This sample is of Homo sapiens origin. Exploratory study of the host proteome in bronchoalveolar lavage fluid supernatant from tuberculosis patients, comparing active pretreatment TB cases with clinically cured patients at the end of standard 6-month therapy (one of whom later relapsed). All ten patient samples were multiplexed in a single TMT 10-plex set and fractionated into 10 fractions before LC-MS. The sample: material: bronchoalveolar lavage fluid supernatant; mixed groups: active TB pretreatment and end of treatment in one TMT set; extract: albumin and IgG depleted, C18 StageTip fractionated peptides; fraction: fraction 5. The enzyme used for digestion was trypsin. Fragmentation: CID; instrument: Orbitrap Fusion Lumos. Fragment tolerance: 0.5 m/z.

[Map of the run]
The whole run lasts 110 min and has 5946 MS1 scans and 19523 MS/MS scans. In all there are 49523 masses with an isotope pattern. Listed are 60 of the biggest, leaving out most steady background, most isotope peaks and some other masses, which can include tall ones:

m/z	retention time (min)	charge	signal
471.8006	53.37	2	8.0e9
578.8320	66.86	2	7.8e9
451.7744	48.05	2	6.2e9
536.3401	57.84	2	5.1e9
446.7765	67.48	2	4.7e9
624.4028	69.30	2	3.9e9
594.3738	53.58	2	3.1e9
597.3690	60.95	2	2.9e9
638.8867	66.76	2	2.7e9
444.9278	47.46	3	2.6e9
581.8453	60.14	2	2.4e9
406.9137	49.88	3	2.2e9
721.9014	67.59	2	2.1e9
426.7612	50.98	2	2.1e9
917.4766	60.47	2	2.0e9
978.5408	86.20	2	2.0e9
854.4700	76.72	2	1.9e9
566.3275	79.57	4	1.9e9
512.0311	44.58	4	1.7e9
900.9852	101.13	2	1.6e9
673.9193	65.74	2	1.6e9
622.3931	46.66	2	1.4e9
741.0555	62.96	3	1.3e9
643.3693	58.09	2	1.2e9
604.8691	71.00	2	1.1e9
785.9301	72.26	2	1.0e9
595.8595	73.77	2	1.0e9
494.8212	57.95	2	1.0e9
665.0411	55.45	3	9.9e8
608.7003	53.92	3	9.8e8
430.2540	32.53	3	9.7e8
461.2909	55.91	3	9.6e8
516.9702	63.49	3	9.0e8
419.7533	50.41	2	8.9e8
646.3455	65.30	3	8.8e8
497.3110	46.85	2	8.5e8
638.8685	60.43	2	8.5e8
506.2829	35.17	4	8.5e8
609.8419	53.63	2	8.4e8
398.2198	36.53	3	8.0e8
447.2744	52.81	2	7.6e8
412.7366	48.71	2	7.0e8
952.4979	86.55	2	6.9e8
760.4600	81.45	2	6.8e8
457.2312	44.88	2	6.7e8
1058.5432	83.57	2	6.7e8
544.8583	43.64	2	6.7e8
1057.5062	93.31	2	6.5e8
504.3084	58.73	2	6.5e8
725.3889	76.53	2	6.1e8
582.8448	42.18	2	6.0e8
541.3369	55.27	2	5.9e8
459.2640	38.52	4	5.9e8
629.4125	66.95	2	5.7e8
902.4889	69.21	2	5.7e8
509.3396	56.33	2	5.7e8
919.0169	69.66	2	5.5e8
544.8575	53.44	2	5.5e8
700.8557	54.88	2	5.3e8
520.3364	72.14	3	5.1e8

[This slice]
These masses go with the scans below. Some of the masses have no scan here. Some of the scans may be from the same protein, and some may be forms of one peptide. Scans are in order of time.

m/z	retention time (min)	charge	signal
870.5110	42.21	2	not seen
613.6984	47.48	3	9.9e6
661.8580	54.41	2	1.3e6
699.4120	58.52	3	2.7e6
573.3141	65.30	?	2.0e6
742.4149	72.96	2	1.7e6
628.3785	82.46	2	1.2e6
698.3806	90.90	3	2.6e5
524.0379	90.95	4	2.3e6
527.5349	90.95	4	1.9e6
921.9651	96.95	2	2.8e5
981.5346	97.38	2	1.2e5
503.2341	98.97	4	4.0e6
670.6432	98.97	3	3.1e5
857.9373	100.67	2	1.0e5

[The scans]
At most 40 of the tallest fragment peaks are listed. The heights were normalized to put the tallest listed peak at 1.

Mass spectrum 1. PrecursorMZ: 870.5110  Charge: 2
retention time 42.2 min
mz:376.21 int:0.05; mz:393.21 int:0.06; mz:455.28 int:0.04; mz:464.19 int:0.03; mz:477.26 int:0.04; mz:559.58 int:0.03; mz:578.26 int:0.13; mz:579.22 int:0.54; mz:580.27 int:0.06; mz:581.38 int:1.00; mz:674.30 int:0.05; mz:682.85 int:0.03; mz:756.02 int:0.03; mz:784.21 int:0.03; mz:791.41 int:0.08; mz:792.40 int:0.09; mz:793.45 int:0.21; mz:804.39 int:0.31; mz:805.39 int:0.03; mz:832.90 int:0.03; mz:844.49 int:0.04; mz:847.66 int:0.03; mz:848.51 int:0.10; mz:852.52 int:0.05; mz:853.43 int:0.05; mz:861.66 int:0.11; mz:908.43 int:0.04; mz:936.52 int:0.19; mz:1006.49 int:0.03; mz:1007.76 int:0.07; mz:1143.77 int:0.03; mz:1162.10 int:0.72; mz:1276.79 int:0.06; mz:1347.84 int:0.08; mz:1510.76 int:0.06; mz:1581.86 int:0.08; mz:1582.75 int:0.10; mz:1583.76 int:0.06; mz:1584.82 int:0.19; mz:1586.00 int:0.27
Top hit: [TMT6plex]-YADK[TMT6plex]PETTK[TMT6plex]
P(correct): 0.99
From: Alpha-1-acid glycoprotein 1 (ORM1, P02763) (or a close relative)
Identified fragments:
- y6^2, 581.38
- y6, 1162.10
- b3, 579.22
- y5, 804.39
- b4, 936.52
- y3, 578.26
- precursor-H2O^2, 861.66
- y8, 1347.84
- b1, 393.21
- y7, 1276.79
- b3 M+1, 580.27
- y1, 376.21
- y2, 477.26
- y5 M+1, 805.39
- b8^2, 682.85
- b2, 464.19
- y6-H2O, 1143.77

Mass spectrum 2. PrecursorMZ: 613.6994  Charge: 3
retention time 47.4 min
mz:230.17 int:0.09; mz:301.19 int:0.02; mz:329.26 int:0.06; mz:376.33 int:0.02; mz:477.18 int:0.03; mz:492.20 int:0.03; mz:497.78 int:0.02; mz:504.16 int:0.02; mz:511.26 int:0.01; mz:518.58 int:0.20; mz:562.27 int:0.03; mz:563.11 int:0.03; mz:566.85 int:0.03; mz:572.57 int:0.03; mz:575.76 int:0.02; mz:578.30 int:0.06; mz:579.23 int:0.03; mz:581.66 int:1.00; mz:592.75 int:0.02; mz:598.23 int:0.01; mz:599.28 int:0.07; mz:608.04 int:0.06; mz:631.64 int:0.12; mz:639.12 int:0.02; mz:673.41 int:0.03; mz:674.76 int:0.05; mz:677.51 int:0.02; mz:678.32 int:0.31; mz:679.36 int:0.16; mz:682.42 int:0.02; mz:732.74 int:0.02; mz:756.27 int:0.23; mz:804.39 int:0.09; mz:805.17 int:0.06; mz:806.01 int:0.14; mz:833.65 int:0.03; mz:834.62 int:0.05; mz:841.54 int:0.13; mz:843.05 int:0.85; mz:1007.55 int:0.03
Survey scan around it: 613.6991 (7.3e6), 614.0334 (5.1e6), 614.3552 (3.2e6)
Compared with scan 1, this peptide measures about 99.07 Da heavier. Shared peaks include that scan's y2, y3, y5 and y6^2. Moved by the same mass: scan 1's b1 to 492.20 (b2 here), b3 to 678.32 (b4 here).
Top hit: [TMT6plex]-VYADK[TMT6plex]PETTK[TMT6plex]
P(correct): 0.99
From: Alpha-1-acid glycoprotein 1 (ORM1, P02763)
Identified fragments:
- y6^2, 581.66
- b4, 678.32
- y9^2, 756.27
- b5^2, 518.58
- b4 M+1, 679.36
- b7^2, 631.64
- y5, 804.39
- b1, 329.26
- y3, 578.30
- y2, 477.18
- y3 M+1, 579.23
- b6^2, 566.85
- b2, 492.20
- a1, 301.19

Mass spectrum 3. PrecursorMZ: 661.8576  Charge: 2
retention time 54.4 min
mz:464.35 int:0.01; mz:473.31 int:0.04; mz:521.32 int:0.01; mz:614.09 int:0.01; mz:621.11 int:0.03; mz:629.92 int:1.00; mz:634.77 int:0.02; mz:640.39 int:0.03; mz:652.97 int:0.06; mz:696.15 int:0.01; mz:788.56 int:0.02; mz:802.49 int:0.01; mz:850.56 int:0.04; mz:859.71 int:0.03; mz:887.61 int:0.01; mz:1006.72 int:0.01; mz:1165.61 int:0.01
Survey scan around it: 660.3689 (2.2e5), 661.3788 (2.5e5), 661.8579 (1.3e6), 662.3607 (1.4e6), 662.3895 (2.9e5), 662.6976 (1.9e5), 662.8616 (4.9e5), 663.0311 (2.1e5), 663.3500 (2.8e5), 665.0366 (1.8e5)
Top hit: [TMT6plex]-SFGPAVVM[Oxidation]NR
P(correct): 0.90
From: Aquaporin-5 (AQP5, P55064)
Identified fragments:
- precursor-H2O^2, 652.97
- b6, 788.56
- b7, 887.61
- b2, 464.35

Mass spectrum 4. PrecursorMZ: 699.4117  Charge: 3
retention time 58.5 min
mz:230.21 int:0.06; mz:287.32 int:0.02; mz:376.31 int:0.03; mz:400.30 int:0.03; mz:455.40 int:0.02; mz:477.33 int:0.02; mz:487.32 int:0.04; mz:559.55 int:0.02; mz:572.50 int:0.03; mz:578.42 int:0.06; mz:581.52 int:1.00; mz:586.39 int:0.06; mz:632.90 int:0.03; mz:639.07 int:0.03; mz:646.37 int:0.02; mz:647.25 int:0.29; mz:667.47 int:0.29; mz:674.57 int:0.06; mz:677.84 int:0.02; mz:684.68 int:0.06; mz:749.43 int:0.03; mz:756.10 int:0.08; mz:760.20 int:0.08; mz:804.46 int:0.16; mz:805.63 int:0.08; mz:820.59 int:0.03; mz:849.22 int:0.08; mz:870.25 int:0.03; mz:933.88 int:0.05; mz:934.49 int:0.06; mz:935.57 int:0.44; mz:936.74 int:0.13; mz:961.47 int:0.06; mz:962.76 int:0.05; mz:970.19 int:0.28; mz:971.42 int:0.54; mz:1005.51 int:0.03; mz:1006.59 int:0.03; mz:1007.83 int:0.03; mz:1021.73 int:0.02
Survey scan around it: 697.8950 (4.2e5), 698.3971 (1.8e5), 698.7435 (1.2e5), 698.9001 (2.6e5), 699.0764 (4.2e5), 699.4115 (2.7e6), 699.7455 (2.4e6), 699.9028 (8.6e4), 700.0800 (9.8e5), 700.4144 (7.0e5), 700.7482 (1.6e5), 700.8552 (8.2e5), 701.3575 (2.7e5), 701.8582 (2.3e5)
Compared with scan 2, this peptide measures about 257.14 Da heavier. Recurring here: that scan's y2, y3, y5, y6^2 and y9^2. Shifted by that mass, divided by the ion's charge: that scan's b1 to 586.39 (b4 here), b2 to 749.43 (b5 here), b4 to 935.57 (b7 here), b5^2 to 647.25 (b8^2 here), b7^2 to 760.20 (b10^2 here).
Top hit: [TMT6plex]-GLSVYADK[TMT6plex]PETTK[TMT6plex]
P(correct): 0.99
From: Alpha-1-acid glycoprotein 1 (ORM1, P02763)
Identified fragments:
- y6^2, 581.52
- b7, 935.57
- b8^2, 647.25
- y5, 804.46
- b7 M+1, 936.74
- b10^2, 760.20
- y11^2, 849.22
- y9^2, 756.10
- y3, 578.42
- y8^2, 674.57
- b4, 586.39
- b3, 487.32
- b5, 749.43
- y6-H2O^2, 572.50
- y7^2, 639.07
- y1, 376.31
- b2, 400.30
- b6, 820.59
- b1, 287.32
- y2, 477.33

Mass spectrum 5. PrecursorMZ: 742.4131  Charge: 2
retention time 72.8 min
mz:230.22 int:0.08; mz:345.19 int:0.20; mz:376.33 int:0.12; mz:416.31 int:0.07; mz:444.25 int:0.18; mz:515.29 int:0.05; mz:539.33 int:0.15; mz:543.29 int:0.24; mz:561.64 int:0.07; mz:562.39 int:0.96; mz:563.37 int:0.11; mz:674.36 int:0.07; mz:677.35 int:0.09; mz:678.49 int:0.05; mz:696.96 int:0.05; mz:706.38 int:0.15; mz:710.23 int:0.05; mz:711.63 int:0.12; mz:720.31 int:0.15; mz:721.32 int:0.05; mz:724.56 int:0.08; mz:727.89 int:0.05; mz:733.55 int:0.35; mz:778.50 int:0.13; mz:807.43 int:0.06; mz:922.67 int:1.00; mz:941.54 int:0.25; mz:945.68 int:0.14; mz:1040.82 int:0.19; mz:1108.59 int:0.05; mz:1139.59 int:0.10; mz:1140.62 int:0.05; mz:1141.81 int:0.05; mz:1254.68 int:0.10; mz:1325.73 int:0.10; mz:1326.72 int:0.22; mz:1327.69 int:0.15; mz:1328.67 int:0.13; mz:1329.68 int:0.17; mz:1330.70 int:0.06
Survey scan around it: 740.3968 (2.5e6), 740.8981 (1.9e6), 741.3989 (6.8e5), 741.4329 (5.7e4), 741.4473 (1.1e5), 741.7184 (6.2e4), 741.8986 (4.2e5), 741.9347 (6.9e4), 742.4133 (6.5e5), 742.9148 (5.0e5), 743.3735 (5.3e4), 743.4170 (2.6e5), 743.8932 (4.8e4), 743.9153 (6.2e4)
Top hit: [TMT6plex]-DVVYTDWK[TMT6plex]
P(correct): 0.99
From: Alpha-1-acid glycoprotein 1 (ORM1, P02763)
Identified fragments:
- b6, 922.67
- y2, 562.39
- precursor-H2O^2, 733.55
- y5, 941.54
- b3, 543.29
- b1, 345.19
- b2, 444.25
- b4, 706.38
- y4, 778.50
- y1, 376.33
- y2 M+1, 563.37
- y7, 1139.59
- y3, 677.35
- a2, 416.31
- b5, 807.43
- y7 M+1, 1140.62
- b7, 1108.59
- a3, 515.29

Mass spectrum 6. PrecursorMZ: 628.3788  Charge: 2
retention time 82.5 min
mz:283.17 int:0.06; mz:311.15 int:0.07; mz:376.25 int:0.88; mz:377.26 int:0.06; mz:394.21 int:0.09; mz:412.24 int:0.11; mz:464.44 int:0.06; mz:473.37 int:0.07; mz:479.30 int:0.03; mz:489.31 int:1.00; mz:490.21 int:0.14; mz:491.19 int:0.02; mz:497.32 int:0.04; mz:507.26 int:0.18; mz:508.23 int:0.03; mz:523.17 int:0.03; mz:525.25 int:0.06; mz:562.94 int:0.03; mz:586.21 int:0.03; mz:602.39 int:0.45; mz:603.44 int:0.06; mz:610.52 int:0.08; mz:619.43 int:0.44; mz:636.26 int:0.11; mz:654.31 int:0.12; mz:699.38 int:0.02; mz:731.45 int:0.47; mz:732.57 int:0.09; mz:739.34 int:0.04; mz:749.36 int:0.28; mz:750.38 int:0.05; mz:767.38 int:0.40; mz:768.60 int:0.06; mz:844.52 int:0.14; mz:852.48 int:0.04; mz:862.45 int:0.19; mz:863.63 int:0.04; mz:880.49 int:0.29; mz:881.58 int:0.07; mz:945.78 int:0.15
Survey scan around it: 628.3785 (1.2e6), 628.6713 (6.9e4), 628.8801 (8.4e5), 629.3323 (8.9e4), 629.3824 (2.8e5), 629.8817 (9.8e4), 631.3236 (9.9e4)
Top hit: FYTIEILK[TMT6plex]
P(correct): 0.99
From: Prolactin-inducible protein (PIP, P12273)
Identified fragments:
- y2, 489.31
- y1, 376.25
- y4, 731.45
- y3, 602.39
- precursor-H2O^2, 619.43
- b6, 767.38
- b7, 880.49
- b6-H2O, 749.36
- b7-H2O, 862.45
- b4-H2O, 507.26
- y6, 945.78
- y2 M+1, 490.21
- y5, 844.52
- b5, 654.31
- b5-H2O, 636.26
- b3, 412.24
- b3-H2O, 394.21
- y4 M+1, 732.57
- y6^2, 473.37
- b7 M+1, 881.58
- b2, 311.15
- y3 M+1, 603.44
- a2, 283.17
- y1 M+1, 377.26
- b4, 525.25
- a6, 739.34
- b7-H2O M+1, 863.63
- a4, 497.32
- a7, 852.48
- b4-H2O M+1, 508.23

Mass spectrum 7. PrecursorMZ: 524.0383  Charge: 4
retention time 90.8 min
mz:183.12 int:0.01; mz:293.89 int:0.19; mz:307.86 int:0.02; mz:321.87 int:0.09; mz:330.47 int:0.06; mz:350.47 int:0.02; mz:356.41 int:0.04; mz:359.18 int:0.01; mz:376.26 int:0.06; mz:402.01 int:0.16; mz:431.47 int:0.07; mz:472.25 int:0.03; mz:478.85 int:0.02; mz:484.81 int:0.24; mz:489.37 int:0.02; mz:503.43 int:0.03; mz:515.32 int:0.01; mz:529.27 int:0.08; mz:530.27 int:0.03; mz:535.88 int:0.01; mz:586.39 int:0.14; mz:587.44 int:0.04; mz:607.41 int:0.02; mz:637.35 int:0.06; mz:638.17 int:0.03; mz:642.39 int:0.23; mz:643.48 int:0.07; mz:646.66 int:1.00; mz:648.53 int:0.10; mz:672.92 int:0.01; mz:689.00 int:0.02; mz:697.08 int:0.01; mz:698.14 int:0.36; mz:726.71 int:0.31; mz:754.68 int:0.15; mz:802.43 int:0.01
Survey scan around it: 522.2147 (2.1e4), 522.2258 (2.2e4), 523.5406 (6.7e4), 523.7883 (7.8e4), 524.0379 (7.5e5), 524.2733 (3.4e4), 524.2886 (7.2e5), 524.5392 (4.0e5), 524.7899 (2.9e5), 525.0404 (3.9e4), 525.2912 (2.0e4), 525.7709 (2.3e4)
Top hit: [TMT6plex]-ELGIC[Carbamidomethyl]PDDAAVIPIK[TMT6plex] with an aluminium ion in place of three protons (+23.958 Da) (unlocalised)
P(correct): 0.90
From: Prolactin-inducible protein (PIP, P12273)
Identified fragments:
- y10^2, 646.66
- b11^2, 698.14
- y11^2, 726.71
- b4, 642.39
- y3^2, 293.89
- b5^2, 402.01
- b12^2, 754.68
- y3, 586.39
- b10^2, 648.53
- b4^2, 321.87
- b3, 529.27
- b4 M+1, 643.48
- y10-H2O^2, 637.35
- y1, 376.26
- y3 M+1, 587.44
- b3 M+1, 530.27
- b2, 472.25
- y2, 489.37
- b5, 802.43

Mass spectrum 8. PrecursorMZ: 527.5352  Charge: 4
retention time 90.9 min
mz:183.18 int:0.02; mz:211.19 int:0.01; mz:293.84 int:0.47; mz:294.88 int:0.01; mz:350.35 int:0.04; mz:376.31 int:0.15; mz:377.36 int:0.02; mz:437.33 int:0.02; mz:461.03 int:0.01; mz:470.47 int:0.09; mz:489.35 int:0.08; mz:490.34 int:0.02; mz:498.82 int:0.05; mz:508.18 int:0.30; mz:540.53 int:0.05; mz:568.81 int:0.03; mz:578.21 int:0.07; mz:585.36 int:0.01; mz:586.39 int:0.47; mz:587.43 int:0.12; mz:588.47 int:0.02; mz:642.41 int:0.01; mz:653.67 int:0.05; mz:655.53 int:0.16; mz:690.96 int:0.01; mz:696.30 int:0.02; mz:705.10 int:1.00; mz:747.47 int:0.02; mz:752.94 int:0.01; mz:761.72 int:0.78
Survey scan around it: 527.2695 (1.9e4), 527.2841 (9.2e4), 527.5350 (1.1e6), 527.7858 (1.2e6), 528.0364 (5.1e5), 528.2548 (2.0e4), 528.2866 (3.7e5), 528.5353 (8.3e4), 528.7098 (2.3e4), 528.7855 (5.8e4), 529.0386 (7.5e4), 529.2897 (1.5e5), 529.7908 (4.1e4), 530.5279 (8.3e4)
Compared with scan 7, the neutral mass is about 13.99 Da heavier. The peaks in common include scan 7's y1, y2, y3 and y3^2. Shifted by that mass, divided by the ion's charge: that scan's b10^2 to 655.53, b11^2 to 705.10, b12^2 to 761.72, y10^2 to 653.67.
Top hit: [TMT6plex]-ELGIC[Carbamidomethyl]PDDAAVIPIK[TMT6plex] with a calcium ion in place of two protons (+37.947 Da); the site is not settled
P(correct): 0.90
From: Prolactin-inducible protein (PIP, P12273)
Identified fragments:
- b11^2, 705.10
- b12^2, 761.72
- y3, 586.39
- y3^2, 293.84
- b7^2, 508.18
- b10^2, 655.53
- y1, 376.31
- y3 M+1, 587.43
- y2, 489.35
- b7-H2O^2, 498.82
- y10^2, 653.67
- y4^2, 350.35
- y2 M+1, 490.34
- y1 M+1, 377.36

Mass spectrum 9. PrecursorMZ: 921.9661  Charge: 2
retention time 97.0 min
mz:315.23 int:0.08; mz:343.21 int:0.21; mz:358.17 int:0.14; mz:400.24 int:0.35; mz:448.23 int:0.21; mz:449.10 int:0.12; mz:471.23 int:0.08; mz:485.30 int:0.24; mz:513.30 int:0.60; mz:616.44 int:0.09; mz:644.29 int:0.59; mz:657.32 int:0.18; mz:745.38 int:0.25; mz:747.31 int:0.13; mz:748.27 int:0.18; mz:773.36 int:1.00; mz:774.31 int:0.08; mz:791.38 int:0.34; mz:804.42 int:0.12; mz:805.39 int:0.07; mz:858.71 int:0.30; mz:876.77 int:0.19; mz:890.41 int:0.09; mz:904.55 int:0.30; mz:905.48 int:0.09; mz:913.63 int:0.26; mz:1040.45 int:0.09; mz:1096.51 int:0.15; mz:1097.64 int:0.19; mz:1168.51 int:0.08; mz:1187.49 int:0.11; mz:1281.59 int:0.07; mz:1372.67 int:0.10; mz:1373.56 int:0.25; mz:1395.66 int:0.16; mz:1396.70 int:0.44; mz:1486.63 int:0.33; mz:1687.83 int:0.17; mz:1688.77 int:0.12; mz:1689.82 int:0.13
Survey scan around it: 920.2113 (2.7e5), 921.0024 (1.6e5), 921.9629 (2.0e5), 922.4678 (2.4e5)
Top hit: [TMT6plex]-QLGEFYEALDC[Carbamidomethyl]LR
P(correct): 0.99
From: Alpha-1-acid glycoprotein 1 (ORM1, P02763)
Identified fragments:
- y3, 448.23
- b4, 657.32
- b10, 1395.66
- b7, 1096.51
- b1, 358.17
- y6, 747.31
- b5, 804.42
- y11, 1372.67
- b2, 471.23
- y9-H2O, 1168.51
- b5 M+1, 805.39

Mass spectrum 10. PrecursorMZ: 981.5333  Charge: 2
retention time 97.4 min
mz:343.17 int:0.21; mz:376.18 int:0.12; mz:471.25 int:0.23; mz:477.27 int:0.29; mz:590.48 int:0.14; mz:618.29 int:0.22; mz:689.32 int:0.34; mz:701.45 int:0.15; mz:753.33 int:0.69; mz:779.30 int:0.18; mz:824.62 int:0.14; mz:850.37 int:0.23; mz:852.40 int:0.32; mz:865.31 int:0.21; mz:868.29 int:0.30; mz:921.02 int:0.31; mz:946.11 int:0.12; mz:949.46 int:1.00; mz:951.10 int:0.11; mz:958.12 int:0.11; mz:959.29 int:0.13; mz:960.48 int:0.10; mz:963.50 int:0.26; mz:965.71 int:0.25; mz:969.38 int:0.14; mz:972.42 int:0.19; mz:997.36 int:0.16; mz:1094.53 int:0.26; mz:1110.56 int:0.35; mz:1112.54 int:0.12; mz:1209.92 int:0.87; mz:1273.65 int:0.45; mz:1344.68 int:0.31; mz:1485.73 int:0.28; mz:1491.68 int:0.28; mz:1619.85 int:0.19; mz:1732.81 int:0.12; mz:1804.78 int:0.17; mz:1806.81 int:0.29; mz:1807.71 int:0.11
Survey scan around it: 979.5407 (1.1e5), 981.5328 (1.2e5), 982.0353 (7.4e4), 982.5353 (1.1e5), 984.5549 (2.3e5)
Top hit: [TMT6plex]-LQFAYIEDFETK[TMT6plex]
P(correct): 0.99
From: Contactin-6 (CNTN6, Q9UQ52)
Identified fragments:
- y4, 753.33
- y8, 1273.65
- y7, 1110.56
- b4, 689.32
- b5, 852.40
- y9, 1344.68
- y5, 868.29
- y2, 477.27
- b10, 1485.73
- y10, 1491.68
- b7, 1094.53
- y5-H2O, 850.37
- b2, 471.25
- b3, 618.29
- b1, 343.17
- y11, 1619.85
- precursor-H2O^2, 972.42
- y6, 997.36
- y1, 376.18

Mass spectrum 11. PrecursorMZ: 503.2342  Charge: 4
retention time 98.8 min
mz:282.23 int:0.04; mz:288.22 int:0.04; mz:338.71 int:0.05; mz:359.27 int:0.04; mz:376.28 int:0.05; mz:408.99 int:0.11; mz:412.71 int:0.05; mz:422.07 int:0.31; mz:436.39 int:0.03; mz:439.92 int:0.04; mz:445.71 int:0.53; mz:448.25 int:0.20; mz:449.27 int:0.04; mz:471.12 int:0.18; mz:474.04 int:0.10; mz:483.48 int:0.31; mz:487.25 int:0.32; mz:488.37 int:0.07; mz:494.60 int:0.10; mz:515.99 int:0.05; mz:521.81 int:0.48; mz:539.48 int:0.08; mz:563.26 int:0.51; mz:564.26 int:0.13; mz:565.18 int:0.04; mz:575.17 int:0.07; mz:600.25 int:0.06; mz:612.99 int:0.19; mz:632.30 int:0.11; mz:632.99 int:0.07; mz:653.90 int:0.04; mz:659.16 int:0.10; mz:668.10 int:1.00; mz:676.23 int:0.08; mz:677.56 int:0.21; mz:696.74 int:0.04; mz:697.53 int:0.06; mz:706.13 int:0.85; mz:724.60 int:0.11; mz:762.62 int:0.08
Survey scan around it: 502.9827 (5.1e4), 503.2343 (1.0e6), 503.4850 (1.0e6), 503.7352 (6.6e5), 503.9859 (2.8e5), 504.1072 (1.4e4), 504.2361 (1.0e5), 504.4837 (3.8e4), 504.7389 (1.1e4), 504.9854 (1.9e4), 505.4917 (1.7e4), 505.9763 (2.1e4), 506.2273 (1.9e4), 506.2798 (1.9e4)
Top hit: [TMT6plex]-EQLGEFYEALDC[Carbamidomethyl]LR with a calcium ion in place of two protons (+37.947 Da); the site is not settled
P(correct): 0.90
From: Alpha-1-acid glycoprotein 1 (ORM1, P02763)
Identified fragments:
- b9^2, 668.10
- y11^2, 706.13
- y4, 563.26
- b2, 487.25
- y10^2, 677.56
- y3, 448.25
- y9^2, 612.99
- y4 M+1, 564.26
- b8^2, 632.30
- b10^2, 724.60
- y12^2, 762.62
- y5, 676.23
- b2 M+1, 488.37
- b3, 600.25
- y5^2, 338.71
- y2, 288.22
- y3 M+1, 449.27
- b1, 359.27
- y4^2, 282.23

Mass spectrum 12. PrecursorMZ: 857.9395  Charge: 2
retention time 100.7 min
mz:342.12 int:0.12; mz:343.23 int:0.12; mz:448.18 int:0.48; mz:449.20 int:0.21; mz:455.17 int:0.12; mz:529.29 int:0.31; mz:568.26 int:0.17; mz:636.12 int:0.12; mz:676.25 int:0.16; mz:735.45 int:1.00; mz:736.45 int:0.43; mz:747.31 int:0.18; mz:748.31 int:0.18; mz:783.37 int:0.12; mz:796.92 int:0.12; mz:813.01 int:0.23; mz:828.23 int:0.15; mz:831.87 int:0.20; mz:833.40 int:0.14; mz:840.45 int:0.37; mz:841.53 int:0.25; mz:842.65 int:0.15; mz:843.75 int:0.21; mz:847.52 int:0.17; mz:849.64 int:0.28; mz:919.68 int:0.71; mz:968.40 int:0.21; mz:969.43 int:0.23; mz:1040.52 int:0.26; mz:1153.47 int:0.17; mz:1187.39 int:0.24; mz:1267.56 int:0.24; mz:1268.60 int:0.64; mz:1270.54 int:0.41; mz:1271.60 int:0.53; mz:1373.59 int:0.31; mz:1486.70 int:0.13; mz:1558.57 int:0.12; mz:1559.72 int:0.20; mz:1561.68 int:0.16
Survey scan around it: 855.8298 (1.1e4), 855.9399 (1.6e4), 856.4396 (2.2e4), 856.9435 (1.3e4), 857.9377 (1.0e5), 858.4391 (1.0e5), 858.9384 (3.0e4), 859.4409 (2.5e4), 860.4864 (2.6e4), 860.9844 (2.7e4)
Top hit: [TMT6plex]-LGEFYEALDC[Carbamidomethyl]LR
P(correct): 0.30
From: Alpha-1-acid glycoprotein 1 (ORM1, P02763), if the peptide is right
Identified fragments:
- y3, 448.18
- b3, 529.29
- precursor-NH3^2, 849.64
- b9, 1267.56
- b6, 968.40
- y6, 747.31
- y5 or b4, 676.25
- b1, 343.23

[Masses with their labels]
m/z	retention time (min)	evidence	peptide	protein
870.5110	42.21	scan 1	[TMT6plex]-YADK[TMT6plex]PETTK[TMT6plex]	ORM1 (or a close relative)
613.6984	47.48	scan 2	[TMT6plex]-VYADK[TMT6plex]PETTK[TMT6plex]	ORM1
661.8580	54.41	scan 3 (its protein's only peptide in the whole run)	[TMT6plex]-SFGPAVVM[Oxidation]NR	AQP5 (rests on one peptide)
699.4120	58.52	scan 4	[TMT6plex]-GLSVYADK[TMT6plex]PETTK[TMT6plex]	ORM1
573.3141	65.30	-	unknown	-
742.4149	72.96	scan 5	[TMT6plex]-DVVYTDWK[TMT6plex]	ORM1
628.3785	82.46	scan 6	FYTIEILK[TMT6plex]	PIP
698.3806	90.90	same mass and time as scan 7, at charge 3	[TMT6plex]-ELGIC[Carbamidomethyl]PDDAAVIPIK[TMT6plex] and an aluminium ion in place of three protons (+23.958 Da), position not fixed by the fragments	PIP
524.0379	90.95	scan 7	[TMT6plex]-ELGIC[Carbamidomethyl]PDDAAVIPIK[TMT6plex] with an aluminium ion in place of three protons (+23.958 Da); the site is not settled	PIP
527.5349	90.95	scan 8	[TMT6plex]-ELGIC[Carbamidomethyl]PDDAAVIPIK[TMT6plex] and a calcium ion in place of two protons (+37.947 Da), position not fixed by the fragments	PIP
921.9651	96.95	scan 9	[TMT6plex]-QLGEFYEALDC[Carbamidomethyl]LR	ORM1
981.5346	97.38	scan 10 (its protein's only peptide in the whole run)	[TMT6plex]-LQFAYIEDFETK[TMT6plex]	CNTN6 (rests on one peptide)
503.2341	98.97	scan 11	[TMT6plex]-EQLGEFYEALDC[Carbamidomethyl]LR plus a calcium ion in place of two protons (+37.947 Da), site not determined	ORM1
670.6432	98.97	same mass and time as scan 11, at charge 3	[TMT6plex]-EQLGEFYEALDC[Carbamidomethyl]LR, carrying a calcium ion in place of two protons (+37.947 Da) at an undetermined site	ORM1
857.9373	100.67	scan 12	[TMT6plex]-LGEFYEALDC[Carbamidomethyl]LR (only a guess)	ORM1, if the peptide is right

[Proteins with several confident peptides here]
- Scans 1, 2, 4, 5, 9 and 11: 6 peptides of Alpha-1-acid glycoprotein 1 (ORM1, P02763). These scans cover residues 141-167 and 172-179 of its 201 residues. 1 of the peptides could also come from a close relative. Scan 12 may belong here too.
- Scans 6, 7 and 8: 2 peptides of Prolactin-inducible protein (PIP, P12273). These scans cover residues 119-133 and 137-144 of its 146 residues.